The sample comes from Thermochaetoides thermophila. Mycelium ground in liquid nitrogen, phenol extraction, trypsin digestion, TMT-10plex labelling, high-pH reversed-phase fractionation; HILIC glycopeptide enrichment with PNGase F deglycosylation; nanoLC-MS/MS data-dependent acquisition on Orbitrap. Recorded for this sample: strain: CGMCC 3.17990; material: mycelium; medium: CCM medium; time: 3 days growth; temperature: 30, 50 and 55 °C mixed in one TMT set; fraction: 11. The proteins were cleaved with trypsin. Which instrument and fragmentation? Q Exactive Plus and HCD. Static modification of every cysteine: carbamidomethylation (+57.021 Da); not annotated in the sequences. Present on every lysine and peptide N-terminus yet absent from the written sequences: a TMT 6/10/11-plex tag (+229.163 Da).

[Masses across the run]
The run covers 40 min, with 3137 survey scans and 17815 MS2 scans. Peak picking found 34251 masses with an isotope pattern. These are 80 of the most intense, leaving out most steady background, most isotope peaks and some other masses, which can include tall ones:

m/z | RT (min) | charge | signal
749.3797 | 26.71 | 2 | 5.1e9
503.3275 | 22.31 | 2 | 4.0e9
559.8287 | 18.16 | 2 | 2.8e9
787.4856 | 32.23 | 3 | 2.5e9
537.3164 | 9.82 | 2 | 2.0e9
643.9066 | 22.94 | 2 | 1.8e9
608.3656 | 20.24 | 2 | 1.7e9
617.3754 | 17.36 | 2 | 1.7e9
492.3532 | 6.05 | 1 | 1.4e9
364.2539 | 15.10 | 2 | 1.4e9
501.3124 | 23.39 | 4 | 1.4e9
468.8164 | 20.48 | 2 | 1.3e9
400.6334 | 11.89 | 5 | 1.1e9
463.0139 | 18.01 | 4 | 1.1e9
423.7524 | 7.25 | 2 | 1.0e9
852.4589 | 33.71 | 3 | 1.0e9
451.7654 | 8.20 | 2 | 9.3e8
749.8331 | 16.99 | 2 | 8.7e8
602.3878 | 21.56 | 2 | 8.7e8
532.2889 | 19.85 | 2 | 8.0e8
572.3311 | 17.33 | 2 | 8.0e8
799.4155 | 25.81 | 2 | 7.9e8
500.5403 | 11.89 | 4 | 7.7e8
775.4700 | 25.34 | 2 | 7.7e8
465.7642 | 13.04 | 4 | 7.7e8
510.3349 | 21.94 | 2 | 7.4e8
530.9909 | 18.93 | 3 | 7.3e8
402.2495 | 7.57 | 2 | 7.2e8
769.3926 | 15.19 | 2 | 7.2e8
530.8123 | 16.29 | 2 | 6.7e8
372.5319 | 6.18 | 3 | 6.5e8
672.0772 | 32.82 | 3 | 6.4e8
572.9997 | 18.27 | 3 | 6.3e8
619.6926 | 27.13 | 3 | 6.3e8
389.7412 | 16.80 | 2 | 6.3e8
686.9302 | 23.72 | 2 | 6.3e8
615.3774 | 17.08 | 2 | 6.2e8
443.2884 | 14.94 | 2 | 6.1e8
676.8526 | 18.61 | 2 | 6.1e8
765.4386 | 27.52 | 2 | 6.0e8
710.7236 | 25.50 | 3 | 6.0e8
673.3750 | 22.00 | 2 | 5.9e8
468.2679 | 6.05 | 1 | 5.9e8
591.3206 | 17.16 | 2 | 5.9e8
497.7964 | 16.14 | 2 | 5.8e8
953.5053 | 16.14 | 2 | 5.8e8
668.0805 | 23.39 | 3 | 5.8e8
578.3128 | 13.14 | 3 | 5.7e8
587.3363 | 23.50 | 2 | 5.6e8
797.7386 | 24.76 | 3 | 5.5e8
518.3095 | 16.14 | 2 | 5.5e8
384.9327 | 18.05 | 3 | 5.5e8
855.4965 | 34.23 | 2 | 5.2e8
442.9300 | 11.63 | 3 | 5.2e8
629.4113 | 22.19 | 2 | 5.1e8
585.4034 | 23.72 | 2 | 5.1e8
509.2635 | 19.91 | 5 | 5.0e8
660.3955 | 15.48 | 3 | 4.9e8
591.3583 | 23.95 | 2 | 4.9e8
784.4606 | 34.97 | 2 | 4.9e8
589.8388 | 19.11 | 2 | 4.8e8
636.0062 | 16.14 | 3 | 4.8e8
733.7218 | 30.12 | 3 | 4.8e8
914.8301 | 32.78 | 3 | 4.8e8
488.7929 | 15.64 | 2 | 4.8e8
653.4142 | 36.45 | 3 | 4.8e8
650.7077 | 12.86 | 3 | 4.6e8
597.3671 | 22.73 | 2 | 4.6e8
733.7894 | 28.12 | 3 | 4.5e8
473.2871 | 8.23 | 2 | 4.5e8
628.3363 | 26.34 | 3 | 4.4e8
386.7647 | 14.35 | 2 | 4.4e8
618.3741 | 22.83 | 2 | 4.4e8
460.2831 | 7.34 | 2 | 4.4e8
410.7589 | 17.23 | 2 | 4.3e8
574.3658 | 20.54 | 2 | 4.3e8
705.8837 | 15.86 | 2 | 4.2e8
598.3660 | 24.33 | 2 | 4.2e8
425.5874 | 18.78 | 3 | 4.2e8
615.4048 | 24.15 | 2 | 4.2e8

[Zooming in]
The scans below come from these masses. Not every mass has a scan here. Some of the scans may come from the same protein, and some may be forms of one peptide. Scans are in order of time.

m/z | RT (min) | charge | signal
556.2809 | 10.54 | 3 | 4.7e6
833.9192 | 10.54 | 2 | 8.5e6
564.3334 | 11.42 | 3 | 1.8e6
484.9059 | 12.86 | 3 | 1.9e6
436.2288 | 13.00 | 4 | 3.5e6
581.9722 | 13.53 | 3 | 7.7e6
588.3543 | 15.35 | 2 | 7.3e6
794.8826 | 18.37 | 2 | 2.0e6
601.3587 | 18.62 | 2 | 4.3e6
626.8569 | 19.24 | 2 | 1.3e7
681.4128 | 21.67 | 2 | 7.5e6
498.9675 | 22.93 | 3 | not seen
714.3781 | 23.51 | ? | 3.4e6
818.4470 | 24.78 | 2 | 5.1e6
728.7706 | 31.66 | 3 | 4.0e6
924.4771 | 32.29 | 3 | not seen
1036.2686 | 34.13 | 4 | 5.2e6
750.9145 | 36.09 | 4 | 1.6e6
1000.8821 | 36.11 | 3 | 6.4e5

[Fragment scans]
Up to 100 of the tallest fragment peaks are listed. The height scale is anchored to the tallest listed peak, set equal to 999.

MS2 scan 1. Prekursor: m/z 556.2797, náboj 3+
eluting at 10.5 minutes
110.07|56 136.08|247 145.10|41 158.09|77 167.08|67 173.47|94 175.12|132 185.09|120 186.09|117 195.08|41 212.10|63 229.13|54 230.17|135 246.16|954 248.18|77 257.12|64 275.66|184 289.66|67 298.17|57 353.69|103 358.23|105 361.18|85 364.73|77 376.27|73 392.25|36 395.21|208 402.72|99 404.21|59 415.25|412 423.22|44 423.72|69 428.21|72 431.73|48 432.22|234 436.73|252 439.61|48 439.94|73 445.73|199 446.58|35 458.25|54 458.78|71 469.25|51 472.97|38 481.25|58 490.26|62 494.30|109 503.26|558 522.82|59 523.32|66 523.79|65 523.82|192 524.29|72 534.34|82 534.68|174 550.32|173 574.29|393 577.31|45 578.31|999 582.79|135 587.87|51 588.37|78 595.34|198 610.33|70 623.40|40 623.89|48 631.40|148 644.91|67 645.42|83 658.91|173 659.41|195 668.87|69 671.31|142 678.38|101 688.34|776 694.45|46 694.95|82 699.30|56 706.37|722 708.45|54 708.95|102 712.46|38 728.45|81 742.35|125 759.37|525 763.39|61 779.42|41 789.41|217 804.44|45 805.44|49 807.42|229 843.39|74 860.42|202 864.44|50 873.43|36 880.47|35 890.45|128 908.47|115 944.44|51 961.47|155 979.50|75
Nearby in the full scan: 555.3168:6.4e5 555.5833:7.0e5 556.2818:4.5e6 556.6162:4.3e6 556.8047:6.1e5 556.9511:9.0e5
Sequences that fit:
* QGYQTTANAAADAR (very strong, 99%)
Source protein: COP9 signalosome complex subunit 6 (CTHT_0037820, G0S874, Chaetomium thermophilum)
Peaks accounted for:
ion	m/z
imm Y	136.08
y1-NH3	158.09
y1	175.12
internal AN	186.09
y2-NH3	229.13
intact tag	230.17
y2	246.16
internal ANA	257.12
b1	358.23
y3	361.18
b2	415.25
y4	432.22
y5	503.26
a3	550.32
y6	574.29
b3	578.31
y7-NH3	671.31
a4	678.38
y7	688.34
b4	706.37
y8-NH3	742.35
y8	759.37
a5	779.42
b5-H2O	789.41
b5	807.42
y9-NH3	843.39
y9	860.42
a6	880.47
b6-H2O	890.45
b6	908.47
y10-NH3	944.44
y10	961.47
b7	979.50

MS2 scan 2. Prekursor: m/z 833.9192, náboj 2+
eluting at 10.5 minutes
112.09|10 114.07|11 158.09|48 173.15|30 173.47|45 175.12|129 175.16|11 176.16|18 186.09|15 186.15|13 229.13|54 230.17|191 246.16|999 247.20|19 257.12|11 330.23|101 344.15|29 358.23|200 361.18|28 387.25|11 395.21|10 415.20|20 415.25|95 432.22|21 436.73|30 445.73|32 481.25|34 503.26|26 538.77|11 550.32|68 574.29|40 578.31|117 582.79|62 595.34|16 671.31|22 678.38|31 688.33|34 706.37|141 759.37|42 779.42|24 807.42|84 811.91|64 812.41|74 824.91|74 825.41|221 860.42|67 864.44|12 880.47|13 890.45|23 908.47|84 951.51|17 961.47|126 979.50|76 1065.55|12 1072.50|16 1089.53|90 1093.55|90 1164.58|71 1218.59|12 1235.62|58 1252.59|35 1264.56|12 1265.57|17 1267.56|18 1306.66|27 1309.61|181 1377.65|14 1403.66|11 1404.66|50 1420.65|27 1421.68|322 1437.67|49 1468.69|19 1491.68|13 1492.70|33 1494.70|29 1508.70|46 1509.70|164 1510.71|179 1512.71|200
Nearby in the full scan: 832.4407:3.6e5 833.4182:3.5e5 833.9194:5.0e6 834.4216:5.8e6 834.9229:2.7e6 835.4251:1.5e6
The same neutral mass as scan 1, at another charge and at about the same time. The peaks in common include scan 1's y3, y4, y5, y6, y7, y8, y9 and y10.
Sequences that fit:
* QGYQTTANAAADAR (very strong, 99%)
Source protein: COP9 signalosome complex subunit 6 (CTHT_0037820, G0S874, Chaetomium thermophilum)
Peaks accounted for:
ion	m/z
imm R-NH3	112.09
y1-NH3	158.09
y1	175.12
internal AN	186.09
y2-NH3	229.13
intact tag	230.17
y2	246.16
internal ANA	257.12
a1	330.23
y3-NH3	344.15
b1	358.23
y3	361.18
a2	387.25
y4-NH3	415.20
b2	415.25
y4	432.22
y5	503.26
a3	550.32
y6	574.29
b3	578.31
y7-NH3	671.31
a4	678.38
y7	688.33
b4	706.37
y8	759.37
a5	779.42
b5	807.42
prec-H2O 2+	824.91
prec-NH3 2+	825.41
y9	860.42
a6	880.47
b6-H2O	890.45
b6	908.47
a7	951.51
y10	961.47
b7	979.50
a8	1065.55
y11-NH3	1072.50
y11	1089.53
b8	1093.55
b9	1164.58
b10-NH3	1218.59
b10	1235.62
y12	1252.59
b11	1306.66
y13	1309.61
b12-H2O	1403.66
b12-NH3	1404.66
b12	1421.68

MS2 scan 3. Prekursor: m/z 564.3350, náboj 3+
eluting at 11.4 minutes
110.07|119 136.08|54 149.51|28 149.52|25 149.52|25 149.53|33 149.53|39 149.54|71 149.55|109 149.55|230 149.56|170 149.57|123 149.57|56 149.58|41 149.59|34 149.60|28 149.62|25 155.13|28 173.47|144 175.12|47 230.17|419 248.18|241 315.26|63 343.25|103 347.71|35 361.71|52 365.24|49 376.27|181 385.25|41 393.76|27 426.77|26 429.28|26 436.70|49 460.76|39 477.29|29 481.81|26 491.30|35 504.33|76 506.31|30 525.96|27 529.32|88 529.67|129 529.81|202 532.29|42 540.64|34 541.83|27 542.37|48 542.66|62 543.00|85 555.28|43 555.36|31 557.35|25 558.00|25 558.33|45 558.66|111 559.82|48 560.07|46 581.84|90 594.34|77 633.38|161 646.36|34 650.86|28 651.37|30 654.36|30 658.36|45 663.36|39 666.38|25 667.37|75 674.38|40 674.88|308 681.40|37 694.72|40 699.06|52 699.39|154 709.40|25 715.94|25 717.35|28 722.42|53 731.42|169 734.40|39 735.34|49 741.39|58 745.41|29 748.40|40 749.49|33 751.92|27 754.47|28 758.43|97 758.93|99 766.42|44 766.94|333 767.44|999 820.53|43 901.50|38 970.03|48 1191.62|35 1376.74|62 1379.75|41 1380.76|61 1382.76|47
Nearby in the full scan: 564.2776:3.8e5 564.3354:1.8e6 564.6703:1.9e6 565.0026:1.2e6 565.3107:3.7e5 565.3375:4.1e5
Sequences that fit:
* IGEGKDEQK (very strong, 99%)
Source protein: THIF-type NAD/FAD binding fold domain-containing protein (CTHT_0014830, G0S1U3, Chaetomium thermophilum)
Peaks accounted for:
ion	m/z
intact tag	230.17
a1	315.26
b1	343.25
y1	376.27
y2	504.33
b3	529.32
b6 2+	529.81
prec-H2O 3+	558.33
prec-NH3 3+	558.66
y6 2+	581.84
b7 2+	594.34
y3	633.38
y7 2+	646.36
b8 2+	658.36
y8 2+	674.88
y4	748.40

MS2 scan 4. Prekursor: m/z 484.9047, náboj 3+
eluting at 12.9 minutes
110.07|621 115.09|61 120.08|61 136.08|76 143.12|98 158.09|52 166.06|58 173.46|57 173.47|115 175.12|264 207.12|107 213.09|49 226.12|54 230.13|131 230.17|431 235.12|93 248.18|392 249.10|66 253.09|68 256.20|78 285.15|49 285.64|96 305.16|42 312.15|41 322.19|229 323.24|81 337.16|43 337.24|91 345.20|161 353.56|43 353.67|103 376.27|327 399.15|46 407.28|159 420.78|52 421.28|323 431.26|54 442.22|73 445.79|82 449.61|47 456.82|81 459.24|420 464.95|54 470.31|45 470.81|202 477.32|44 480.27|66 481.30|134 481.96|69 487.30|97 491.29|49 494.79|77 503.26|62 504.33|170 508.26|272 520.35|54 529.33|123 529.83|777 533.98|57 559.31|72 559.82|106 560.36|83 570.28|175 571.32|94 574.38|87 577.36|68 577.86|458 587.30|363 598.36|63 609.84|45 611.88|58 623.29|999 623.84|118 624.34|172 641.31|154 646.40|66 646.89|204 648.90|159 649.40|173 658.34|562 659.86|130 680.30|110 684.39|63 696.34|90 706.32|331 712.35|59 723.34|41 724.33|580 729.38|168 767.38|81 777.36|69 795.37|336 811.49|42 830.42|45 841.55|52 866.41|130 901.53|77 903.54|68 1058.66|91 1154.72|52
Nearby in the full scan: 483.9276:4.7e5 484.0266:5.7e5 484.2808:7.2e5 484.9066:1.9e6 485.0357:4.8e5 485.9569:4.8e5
Sequences that fit:
* DYDTAAQHFR (very strong, 99%)
Source protein: Nucleoporin NUP120 (NUP120, G0S0E7, Chaetomium thermophilum)
Peaks accounted for:
ion	m/z
imm H	110.07
imm F	120.08
imm Y	136.08
y1-NH3	158.09
y1	175.12
y3 2+	230.13
intact tag	230.17
y4-NH3 2+	285.64
y2-NH3	305.16
y2	322.19
internal AQH	337.16
b1	345.20
y3-NH3	442.22
y3	459.24
a2	480.27
b2	508.26
y4-NH3	570.28
y4	587.30
b3	623.29
y5-NH3	641.31
y5	658.34
a4	696.34
b4-H2O	706.32
y6-NH3	712.35
b4	724.33
y6	729.38
a5	767.38
b5-H2O	777.36
b5	795.37
y7	830.42
b6	866.41

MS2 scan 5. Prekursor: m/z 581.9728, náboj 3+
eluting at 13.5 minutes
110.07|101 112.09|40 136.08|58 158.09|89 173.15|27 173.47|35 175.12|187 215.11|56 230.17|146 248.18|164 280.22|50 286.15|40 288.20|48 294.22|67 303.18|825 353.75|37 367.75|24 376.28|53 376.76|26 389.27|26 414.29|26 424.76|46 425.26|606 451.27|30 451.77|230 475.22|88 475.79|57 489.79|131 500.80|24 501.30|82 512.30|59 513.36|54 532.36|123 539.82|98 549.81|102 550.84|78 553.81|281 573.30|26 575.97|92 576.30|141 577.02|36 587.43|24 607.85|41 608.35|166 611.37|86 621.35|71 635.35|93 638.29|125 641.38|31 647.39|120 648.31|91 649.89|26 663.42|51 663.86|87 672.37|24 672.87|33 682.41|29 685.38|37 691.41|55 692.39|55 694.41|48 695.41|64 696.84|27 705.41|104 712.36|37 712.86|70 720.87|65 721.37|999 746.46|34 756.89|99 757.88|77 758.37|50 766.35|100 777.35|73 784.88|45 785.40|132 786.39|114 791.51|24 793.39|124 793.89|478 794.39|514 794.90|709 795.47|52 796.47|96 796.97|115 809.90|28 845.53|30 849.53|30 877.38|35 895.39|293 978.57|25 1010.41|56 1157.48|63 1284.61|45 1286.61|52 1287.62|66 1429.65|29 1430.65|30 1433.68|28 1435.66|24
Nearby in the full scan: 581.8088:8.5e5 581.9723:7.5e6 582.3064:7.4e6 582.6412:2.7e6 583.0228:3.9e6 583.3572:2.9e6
Sequences that fit:
* KFDEQYGDAGR (very strong, 99%)
Source protein: AAA+ ATPase domain-containing protein (CTHT_0001250, G0RZ07, Chaetomium thermophilum)
Peaks accounted for:
ion	m/z
imm R-NH3	112.09
imm Y	136.08
y1-NH3	158.09
y1	175.12
y2-NH3	215.11
intact tag	230.17
y3-NH3	286.15
b1 2+	294.22
y3	303.18
b2 2+	367.75
b3 2+	425.26
y5	475.22
b4 2+	489.79
b5 2+	553.81
prec-H2O 3+	575.97
prec-NH3 3+	576.30
b1	587.43
b6 2+	635.35
y6	638.29
b7 2+	663.86
b8-H2O 2+	712.36
b8-NH3 2+	712.86
b8 2+	721.37
b9 2+	756.89
y7	766.35
b10 2+	785.40
b3	849.53
y8-H2O	877.38
y8	895.39
b4	978.57
y9	1010.41
y10	1157.48

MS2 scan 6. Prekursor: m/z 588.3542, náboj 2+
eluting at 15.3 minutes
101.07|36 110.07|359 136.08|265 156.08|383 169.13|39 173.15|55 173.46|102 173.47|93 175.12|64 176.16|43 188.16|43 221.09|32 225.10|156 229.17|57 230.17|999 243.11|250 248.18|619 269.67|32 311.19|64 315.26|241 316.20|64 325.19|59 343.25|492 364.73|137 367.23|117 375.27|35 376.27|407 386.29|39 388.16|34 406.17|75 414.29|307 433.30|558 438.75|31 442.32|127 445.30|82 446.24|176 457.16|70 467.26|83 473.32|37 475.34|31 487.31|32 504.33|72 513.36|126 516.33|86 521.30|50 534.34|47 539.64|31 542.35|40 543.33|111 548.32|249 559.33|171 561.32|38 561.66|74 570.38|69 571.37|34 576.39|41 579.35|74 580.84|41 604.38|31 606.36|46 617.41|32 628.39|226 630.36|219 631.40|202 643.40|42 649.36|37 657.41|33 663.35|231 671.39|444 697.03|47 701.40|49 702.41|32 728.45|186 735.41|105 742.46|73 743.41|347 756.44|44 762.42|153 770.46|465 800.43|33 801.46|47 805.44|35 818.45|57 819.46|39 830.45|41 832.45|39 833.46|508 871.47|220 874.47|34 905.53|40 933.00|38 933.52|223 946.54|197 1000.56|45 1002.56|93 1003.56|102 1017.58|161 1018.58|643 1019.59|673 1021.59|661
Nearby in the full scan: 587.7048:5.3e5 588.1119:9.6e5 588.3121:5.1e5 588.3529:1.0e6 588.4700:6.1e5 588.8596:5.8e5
Sequences that fit:
* IAVDDGK (very strong, 99%)
Source protein: COP9 signalosome complex subunit 6 (CTHT_0037820, G0S874, Chaetomium thermophilum)
Peaks accounted for:
ion	m/z
intact tag	230.17
a1	315.26
b1	343.25
y1	376.27
a2	386.29
b2	414.29
y2	433.30
b3	513.36
y3	548.32
prec-H2O 2+	579.35
b4	628.39
y4	663.35
b5	743.41
y5	762.42
b6	800.43
y6	833.46

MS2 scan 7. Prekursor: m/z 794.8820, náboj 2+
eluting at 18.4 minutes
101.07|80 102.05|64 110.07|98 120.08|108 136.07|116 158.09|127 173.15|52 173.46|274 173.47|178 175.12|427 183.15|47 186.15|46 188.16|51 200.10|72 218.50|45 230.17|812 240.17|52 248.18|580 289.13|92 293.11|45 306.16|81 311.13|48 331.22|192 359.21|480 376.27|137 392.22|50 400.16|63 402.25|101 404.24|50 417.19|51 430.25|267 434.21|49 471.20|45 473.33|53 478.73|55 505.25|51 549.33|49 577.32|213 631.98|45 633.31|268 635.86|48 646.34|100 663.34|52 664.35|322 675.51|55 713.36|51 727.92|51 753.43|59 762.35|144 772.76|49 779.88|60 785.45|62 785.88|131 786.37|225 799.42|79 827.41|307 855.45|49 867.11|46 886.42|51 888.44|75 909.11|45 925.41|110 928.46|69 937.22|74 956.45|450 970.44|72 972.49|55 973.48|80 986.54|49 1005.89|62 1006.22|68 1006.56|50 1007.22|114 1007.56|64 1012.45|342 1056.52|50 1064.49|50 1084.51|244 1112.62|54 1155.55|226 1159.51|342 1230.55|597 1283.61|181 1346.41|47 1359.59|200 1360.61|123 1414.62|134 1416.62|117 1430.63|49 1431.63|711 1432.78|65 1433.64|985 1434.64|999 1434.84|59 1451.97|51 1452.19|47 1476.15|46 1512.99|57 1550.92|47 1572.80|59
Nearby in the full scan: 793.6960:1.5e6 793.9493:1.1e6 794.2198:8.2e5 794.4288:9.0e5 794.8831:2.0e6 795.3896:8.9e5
Sequences that fit:
* EAFSYEQAQMR (very strong, 99%)
Source protein: Chromosome disjunction protein 3 (CTHT_0060020, G0SEX3, Chaetomium thermophilum)
Peaks accounted for:
ion	m/z
imm Q	101.07
imm E	102.05
imm F	120.08
imm Y	136.07
y1-NH3	158.09
y1	175.12
internal QA	200.10
intact tag	230.17
y2-NH3	289.13
internal YE	293.11
y2	306.16
a1	331.22
b1	359.21
a2	402.25
y3-NH3	417.19
b2	430.25
y3	434.21
y4	505.25
a3	549.33
b3	577.32
y5	633.31
b4-H2O	646.34
b4	664.35
y6	762.35
prec-H2O 2+	785.88
prec-NH3 2+	786.37
a5	799.42
b5	827.41
y7	925.41
a6	928.46
b6	956.45
y8	1012.45
a7	1056.52
b7	1084.51
b8	1155.55
y9	1159.51
y10	1230.55
b9	1283.61

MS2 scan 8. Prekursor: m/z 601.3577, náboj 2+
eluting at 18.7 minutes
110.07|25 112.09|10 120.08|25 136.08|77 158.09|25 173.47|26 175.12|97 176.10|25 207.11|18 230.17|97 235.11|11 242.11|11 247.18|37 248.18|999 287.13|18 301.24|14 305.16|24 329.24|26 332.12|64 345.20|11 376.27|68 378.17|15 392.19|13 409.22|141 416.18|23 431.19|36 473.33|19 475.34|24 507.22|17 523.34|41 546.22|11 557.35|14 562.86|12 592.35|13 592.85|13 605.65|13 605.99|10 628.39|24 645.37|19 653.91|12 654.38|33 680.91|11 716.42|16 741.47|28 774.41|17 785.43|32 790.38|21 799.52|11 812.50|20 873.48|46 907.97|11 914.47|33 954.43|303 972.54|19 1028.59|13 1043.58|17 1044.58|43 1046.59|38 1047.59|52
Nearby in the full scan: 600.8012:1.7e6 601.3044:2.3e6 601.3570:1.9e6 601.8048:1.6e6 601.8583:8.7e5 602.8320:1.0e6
Sequences that fit:
* VVEALAQSR (strong, 90%)
Source protein: Uncharacterized protein (CTHT_0062840, G0SE84, Chaetomium thermophilum)
Peaks accounted for:
ion	m/z
imm R-NH3	112.09
y1-NH3	158.09
y1	175.12
intact tag	230.17
a1	301.24
b1	329.24
b3	557.35
prec-H2O 2+	592.35
prec-H2O 2+ M+1	592.85
b4	628.39
y6	645.37
b5	741.47
y7	774.41
b6	812.50
y8	873.48

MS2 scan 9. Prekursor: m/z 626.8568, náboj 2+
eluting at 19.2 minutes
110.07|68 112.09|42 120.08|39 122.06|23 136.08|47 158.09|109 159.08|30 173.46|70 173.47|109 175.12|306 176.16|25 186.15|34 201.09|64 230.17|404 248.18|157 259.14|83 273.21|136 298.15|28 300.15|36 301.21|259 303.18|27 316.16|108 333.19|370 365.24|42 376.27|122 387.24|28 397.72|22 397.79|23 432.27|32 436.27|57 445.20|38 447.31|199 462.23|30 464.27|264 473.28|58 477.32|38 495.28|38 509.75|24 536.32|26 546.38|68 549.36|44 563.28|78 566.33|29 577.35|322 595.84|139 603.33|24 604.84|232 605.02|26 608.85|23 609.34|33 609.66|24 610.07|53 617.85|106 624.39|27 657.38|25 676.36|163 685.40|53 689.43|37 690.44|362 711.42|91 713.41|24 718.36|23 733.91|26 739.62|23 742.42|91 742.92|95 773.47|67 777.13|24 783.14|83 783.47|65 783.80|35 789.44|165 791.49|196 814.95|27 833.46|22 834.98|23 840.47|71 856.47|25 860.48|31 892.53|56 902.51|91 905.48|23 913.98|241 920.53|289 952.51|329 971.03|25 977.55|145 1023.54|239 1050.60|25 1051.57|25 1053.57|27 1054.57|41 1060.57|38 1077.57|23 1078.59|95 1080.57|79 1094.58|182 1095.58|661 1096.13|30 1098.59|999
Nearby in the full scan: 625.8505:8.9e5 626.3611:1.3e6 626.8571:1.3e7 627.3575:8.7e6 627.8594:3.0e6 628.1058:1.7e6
Sequences that fit:
* AYILTEGTR (very strong, 99%)
Source protein: Vacuolar protein sorting/targeting protein 10 (CTHT_0009300, G0S0A2, Chaetomium thermophilum)
Peaks accounted for:
ion	m/z
imm R-NH3	112.09
imm Y	136.08
y1-NH3	158.09
internal GT	159.08
y1	175.12
intact tag	230.17
y2-NH3	259.14
a1	273.21
b1	301.21
y3-NH3	316.16
y3	333.19
a2	436.27
y4-NH3	445.20
y4	462.23
b2	464.27
a3	549.36
y5	563.28
b3	577.35
prec-H2O 2+	617.85
y6	676.36
b4	690.44
b5-H2O	773.47
y7	789.44
b5	791.49
a6	892.53
b6-H2O	902.51
b6	920.53
y8	952.51
b7	977.55
a8	1050.60
b8	1078.59

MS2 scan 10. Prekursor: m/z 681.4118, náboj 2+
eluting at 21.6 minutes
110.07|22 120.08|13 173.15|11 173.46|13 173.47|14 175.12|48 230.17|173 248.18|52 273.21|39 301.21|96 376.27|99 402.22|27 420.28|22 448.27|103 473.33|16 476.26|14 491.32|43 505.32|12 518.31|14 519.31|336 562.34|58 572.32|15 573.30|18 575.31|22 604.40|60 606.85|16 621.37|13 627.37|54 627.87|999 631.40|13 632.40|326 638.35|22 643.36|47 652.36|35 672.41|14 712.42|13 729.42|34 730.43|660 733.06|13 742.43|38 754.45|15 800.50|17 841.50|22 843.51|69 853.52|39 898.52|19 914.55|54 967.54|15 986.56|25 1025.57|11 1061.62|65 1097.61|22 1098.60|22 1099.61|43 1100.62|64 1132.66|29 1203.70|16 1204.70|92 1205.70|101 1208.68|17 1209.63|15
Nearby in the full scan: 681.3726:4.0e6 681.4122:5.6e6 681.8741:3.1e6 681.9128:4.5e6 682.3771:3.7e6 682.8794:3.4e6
Sequences that fit:
* AFAIPAGEK (very strong, 99%)
Source protein: Uncharacterized protein (CTHT_0023960, G0S537, Chaetomium thermophilum)
Peaks accounted for:
ion	m/z
imm F	120.08
intact tag	230.17
a1	273.21
b1	301.21
y1	376.27
a2	420.28
b2	448.27
a3	491.32
y2	505.32
b3	519.31
y3	562.34
a4	604.40
b4	632.40
prec-H2O 2+	672.41
y5-H2O	712.42
y5	730.43
y6	843.51
y7	914.55
y8	1061.62

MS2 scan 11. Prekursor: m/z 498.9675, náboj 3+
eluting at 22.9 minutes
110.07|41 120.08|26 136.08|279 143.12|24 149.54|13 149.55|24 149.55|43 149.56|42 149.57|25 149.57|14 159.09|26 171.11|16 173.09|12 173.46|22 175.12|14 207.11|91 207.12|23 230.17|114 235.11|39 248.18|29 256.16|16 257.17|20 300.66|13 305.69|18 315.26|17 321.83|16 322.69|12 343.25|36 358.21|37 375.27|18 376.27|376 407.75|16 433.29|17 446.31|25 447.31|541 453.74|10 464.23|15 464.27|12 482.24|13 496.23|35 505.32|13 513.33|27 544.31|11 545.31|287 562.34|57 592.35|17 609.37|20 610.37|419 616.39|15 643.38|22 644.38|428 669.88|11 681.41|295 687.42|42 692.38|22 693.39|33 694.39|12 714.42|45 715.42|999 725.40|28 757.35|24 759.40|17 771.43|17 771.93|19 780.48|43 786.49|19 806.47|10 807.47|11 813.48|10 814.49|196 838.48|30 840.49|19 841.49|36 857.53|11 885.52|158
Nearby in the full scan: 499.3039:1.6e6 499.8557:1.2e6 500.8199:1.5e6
Sequences that fit:
* ISDVAVAYAK (very strong, 99%)
Source protein: Delta-aminolevulinic acid dehydratase (CTHT_0051940, G0SDI8, Chaetomium thermophilum)
Peaks accounted for:
ion	m/z
imm Y	136.08
internal VA-CO	143.12
internal VA	171.11
internal AY-CO	207.11
intact tag	230.17
internal AY	235.11
y3 2+	305.69
a1	315.26
b1	343.25
y1	376.27
y2	447.31
b3	545.31
y3	610.37
a4	616.39
b4	644.38
y4	681.41
a5	687.42
b5	715.42
y5	780.48
a6	786.49
b6	814.49
a7	857.53
b7	885.52

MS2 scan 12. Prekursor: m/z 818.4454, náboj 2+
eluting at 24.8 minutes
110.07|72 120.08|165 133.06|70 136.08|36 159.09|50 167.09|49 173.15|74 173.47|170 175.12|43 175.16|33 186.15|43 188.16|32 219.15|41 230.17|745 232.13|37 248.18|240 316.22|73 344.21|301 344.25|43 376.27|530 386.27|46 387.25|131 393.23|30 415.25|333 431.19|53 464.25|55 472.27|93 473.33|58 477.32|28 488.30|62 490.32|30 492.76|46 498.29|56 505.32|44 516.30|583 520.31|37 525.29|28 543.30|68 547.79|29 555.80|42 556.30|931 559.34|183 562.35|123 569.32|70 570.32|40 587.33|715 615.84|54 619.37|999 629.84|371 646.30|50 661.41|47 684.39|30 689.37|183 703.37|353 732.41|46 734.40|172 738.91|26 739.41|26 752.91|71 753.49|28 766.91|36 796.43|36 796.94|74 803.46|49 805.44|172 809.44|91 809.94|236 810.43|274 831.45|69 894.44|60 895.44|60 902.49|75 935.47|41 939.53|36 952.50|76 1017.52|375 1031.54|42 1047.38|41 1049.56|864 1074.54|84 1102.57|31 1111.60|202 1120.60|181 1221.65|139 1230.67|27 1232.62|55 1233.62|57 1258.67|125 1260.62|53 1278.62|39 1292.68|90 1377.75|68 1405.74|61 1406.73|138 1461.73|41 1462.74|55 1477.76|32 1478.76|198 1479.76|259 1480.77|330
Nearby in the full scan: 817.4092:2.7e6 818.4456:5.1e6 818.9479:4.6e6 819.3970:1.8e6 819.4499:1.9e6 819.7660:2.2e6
Sequences that fit:
* NATAPFADGWK (very strong, 99%)
Source protein: Nucleoporin NUP120 (NUP120, G0S0E7, Chaetomium thermophilum)
Peaks accounted for:
ion	m/z
imm F	120.08
imm W	159.09
intact tag	230.17
a1	316.22
b1	344.21
y1	376.27
a2	387.25
b2	415.25
internal PFAD	431.19
a3	488.30
b3-H2O	498.29
b3	516.30
y7 2+	525.29
a4	559.34
y2	562.35
b4-H2O	569.32
b4	587.33
y3	619.37
b5	684.39
y4	734.40
a6	803.46
y5	805.44
prec-H2O 2+	809.44
prec-NH3 2+	809.94
prec-NH3 2+ M+1	810.43
b6	831.45
b7	902.49
y6	952.50
b8	1017.52
y7-H2O	1031.54
y7	1049.56
b9	1074.54
y8	1120.60
y9	1221.65
a10	1232.62
a10 M+1	1233.62
b10	1260.62
y10	1292.68

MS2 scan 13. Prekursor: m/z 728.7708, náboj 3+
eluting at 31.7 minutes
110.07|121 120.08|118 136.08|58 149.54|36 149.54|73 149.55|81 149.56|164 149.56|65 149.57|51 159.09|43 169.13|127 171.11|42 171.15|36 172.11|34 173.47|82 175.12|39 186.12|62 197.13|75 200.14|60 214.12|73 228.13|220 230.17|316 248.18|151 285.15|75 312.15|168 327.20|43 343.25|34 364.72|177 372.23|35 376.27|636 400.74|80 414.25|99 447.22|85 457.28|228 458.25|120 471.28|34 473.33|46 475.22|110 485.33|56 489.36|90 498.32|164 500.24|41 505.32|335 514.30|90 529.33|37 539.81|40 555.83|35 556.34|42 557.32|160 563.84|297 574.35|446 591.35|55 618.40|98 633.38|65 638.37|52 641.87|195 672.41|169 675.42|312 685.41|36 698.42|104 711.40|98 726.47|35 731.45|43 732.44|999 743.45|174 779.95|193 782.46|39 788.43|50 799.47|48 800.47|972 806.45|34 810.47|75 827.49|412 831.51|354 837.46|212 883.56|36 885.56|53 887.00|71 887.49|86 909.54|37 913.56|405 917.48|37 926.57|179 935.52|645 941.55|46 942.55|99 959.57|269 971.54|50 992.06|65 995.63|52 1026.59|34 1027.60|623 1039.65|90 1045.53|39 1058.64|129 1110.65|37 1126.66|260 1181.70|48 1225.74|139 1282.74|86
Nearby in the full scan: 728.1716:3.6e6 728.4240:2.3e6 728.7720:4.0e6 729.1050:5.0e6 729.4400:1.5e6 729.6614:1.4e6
Sequences that fit:
* ILTDAGINVVQVGGLEK (very strong, 99%)
Source protein: Deaminase-like protein (CTHT_0042180, G0SAG3, Chaetomium thermophilum)
Peaks accounted for:
ion	m/z
internal GI	171.11
internal NV-CO	186.12
internal IN-CO	200.14
internal NV	214.12
internal IN	228.13
intact tag	230.17
internal GIN	285.15
internal INV	327.20
b1	343.25
y1	376.27
y7-H2O 2+	471.28
y2	505.32
y3	618.40
b4	672.41
y4	675.42
y5	732.44
b5	743.45
b6-H2O	782.46
b6	800.47
y6	831.51
a7	885.56
b7	913.56
y7-H2O	941.55
y7-NH3	942.55
y7	959.57
b8	1027.60
y8	1058.64
b9	1126.66
b10	1225.74

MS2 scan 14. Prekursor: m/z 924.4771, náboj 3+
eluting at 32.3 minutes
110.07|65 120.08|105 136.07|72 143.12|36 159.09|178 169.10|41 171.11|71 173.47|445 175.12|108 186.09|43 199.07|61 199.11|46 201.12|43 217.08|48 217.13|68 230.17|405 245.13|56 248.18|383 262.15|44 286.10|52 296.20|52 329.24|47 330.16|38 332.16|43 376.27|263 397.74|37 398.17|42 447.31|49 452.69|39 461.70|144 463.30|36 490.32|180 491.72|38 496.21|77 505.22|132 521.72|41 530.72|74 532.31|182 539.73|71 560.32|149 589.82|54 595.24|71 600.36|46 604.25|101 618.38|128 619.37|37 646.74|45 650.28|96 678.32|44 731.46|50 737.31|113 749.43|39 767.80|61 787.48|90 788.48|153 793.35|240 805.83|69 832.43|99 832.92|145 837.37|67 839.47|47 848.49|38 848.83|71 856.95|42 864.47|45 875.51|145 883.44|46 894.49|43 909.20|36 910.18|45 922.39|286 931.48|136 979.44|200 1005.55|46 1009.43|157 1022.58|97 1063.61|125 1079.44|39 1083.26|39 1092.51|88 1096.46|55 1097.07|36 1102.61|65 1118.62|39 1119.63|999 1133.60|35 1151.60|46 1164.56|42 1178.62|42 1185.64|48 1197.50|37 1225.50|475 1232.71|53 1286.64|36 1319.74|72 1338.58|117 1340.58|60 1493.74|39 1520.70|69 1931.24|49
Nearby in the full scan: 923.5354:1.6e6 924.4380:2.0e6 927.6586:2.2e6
Sequences that fit:
* MCESGQSSELISLPFSGLQNK as its M+1 isotope (very strong, 99%)
Source protein: Nucleoporin NUP120 (NUP120, G0S0E7, Chaetomium thermophilum)
Peaks accounted for:
ion	m/z
imm F	120.08
intact tag	230.17
internal SEL	330.16
internal PFS	332.16
y1	376.27
y2	490.32
y8 2+	560.32
y3-H2O	600.36
y3	618.38
b3	650.28
y4	731.46
b4	737.31
y5	788.48
y6	875.51
b6	922.39
y7-NH3	1005.55
b7	1009.43
y7	1022.58
b8	1096.46
y8-NH3	1102.61
y8	1119.63
a9	1197.50
b9	1225.50
y9	1232.71
y10	1319.74
b10	1338.58
b12-H2O	1520.70

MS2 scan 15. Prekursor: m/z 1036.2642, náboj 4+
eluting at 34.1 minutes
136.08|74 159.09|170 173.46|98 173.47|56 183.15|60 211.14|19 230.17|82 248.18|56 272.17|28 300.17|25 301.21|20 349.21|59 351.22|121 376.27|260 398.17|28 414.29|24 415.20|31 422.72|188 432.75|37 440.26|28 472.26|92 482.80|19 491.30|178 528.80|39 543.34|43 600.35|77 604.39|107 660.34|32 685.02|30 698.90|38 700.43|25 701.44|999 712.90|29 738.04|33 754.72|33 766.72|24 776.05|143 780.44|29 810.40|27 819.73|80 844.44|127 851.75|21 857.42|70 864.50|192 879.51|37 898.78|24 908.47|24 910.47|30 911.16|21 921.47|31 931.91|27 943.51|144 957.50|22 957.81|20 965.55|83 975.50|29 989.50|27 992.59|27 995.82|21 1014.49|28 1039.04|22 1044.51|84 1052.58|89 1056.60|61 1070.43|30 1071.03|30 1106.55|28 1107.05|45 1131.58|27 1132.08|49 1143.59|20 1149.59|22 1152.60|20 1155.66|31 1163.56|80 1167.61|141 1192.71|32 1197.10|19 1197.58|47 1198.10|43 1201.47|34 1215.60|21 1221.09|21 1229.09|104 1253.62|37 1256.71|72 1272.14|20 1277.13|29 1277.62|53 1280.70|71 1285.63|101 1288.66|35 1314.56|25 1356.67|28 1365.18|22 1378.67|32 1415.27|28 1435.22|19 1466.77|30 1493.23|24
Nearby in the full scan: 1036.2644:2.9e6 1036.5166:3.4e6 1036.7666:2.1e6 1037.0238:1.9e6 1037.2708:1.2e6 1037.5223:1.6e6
Sequences that fit: unassigned

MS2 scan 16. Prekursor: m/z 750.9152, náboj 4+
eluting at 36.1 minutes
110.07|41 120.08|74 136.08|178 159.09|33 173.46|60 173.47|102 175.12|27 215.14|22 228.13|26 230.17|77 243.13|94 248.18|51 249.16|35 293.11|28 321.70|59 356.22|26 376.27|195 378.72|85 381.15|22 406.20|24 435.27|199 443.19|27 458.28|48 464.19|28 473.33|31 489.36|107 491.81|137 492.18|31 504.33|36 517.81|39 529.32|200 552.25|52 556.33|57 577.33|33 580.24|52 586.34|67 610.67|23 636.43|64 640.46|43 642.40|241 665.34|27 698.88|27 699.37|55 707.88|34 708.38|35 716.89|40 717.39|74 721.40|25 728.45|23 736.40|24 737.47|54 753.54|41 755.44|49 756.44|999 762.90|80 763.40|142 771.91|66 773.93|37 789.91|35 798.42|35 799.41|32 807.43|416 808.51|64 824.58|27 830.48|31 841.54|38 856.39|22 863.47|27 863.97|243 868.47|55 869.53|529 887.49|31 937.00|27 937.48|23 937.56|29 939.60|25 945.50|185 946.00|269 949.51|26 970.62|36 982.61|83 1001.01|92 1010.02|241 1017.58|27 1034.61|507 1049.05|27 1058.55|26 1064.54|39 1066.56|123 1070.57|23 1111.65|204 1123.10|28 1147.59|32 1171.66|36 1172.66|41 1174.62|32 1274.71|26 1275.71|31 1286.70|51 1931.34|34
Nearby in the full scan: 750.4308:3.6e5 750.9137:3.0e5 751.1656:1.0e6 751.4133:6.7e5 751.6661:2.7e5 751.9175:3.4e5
Sequences that fit:
* IDAINILEYLAQQDHPEATFLK (very strong, 99%)
Source protein: Chitin synthase-like protein (CTHT_0049020, G0SB61, Chaetomium thermophilum)
Peaks accounted for:
ion	m/z
imm H	110.07
imm F	120.08
imm Y	136.08
internal LE-CO	215.14
internal IN	228.13
intact tag	230.17
internal LE	243.13
internal EY	293.11
internal ILE	356.22
y1	376.27
internal QDH	381.15
internal LEY	406.20
internal AQQD	443.19
b2	458.28
y2	489.36
y7 2+	517.81
b3	529.32
y8-H2O 2+	577.33
y8 2+	586.34
y3	636.43
b4	642.40
y10-H2O 2+	698.88
y10 2+	707.88
y10 2+ M+1	708.38
a5	728.45
y4	737.47
b5	756.44
y11-H2O 2+	762.90
y11-NH3 2+	763.40
y11 2+	771.91
y12-H2O 2+	798.42
y12 2+	807.43
y5	808.51
a6	841.54
y13 2+	863.97
b6	869.53
y6	937.56
y14 2+	945.50
y14 2+ M+1	946.00
b7	982.61
y15-H2O 2+	1001.01
y15 2+	1010.02
y7-NH3	1017.58
y7	1034.61
y16 2+	1066.56
b8	1111.65
y17 2+	1123.10
y8	1171.66
y8 M+1	1172.66
b9	1274.71
b9 M+1	1275.71
y9	1286.70

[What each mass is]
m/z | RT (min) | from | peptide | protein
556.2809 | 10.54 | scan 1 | QGYQTTANAAADAR | COP9 signalosome complex subunit 6 (G0S874)
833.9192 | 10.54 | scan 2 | QGYQTTANAAADAR | COP9 signalosome complex subunit 6 (G0S874)
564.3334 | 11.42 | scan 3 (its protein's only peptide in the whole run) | IGEGKDEQK | THIF-type NAD/FAD binding fold domain-containing protein (G0S1U3) (rests on one peptide)
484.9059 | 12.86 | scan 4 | DYDTAAQHFR | NUP120
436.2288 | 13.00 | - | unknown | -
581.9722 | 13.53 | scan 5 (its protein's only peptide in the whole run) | KFDEQYGDAGR | AAA+ ATPase domain-containing protein (G0RZ07) (rests on one peptide)
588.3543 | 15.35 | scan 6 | IAVDDGK | COP9 signalosome complex subunit 6 (G0S874)
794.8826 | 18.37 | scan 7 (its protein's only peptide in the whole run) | EAFSYEQAQMR | Chromosome disjunction protein 3 (G0SEX3) (rests on one peptide)
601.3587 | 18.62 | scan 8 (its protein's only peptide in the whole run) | VVEALAQSR | Uncharacterized protein (G0SE84) (rests on one peptide)
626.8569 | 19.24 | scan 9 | AYILTEGTR | Vacuolar protein sorting/targeting protein 10 (G0S0A2)
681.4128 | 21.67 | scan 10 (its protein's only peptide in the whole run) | AFAIPAGEK | Uncharacterized protein (G0S537) (rests on one peptide)
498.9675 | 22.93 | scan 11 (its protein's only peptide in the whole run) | ISDVAVAYAK | Delta-aminolevulinic acid dehydratase (G0SDI8) (rests on one peptide)
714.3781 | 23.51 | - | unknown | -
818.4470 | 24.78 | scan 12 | NATAPFADGWK | NUP120
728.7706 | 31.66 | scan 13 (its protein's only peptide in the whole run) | ILTDAGINVVQVGGLEK | Deaminase-like protein (G0SAG3) (rests on one peptide)
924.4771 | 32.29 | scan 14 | MCESGQSSELISLPFSGLQNK as its M+1 isotope | NUP120
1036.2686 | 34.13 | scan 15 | unknown | -
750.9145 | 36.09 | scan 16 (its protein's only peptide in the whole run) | IDAINILEYLAQQDHPEATFLK | Chitin synthase-like protein (G0SB61) (rests on one peptide)
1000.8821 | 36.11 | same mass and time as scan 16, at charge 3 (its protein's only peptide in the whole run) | IDAINILEYLAQQDHPEATFLK | Chitin synthase-like protein (G0SB61) (rests on one peptide)

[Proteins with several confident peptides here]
- Scans 1, 2 and 6: 2 peptides of COP9 signalosome complex subunit 6 (CTHT_0037820, G0S874, Chaetomium thermophilum). These scans cover residues 234-240 and 321-334 of its 475 residues.
- Scans 4, 12 and 14: 3 peptides of Nucleoporin NUP120 (NUP120, G0S0E7, Chaetomium thermophilum). These scans cover residues 420-430, 880-889 and 1008-1028 of its 1262 residues.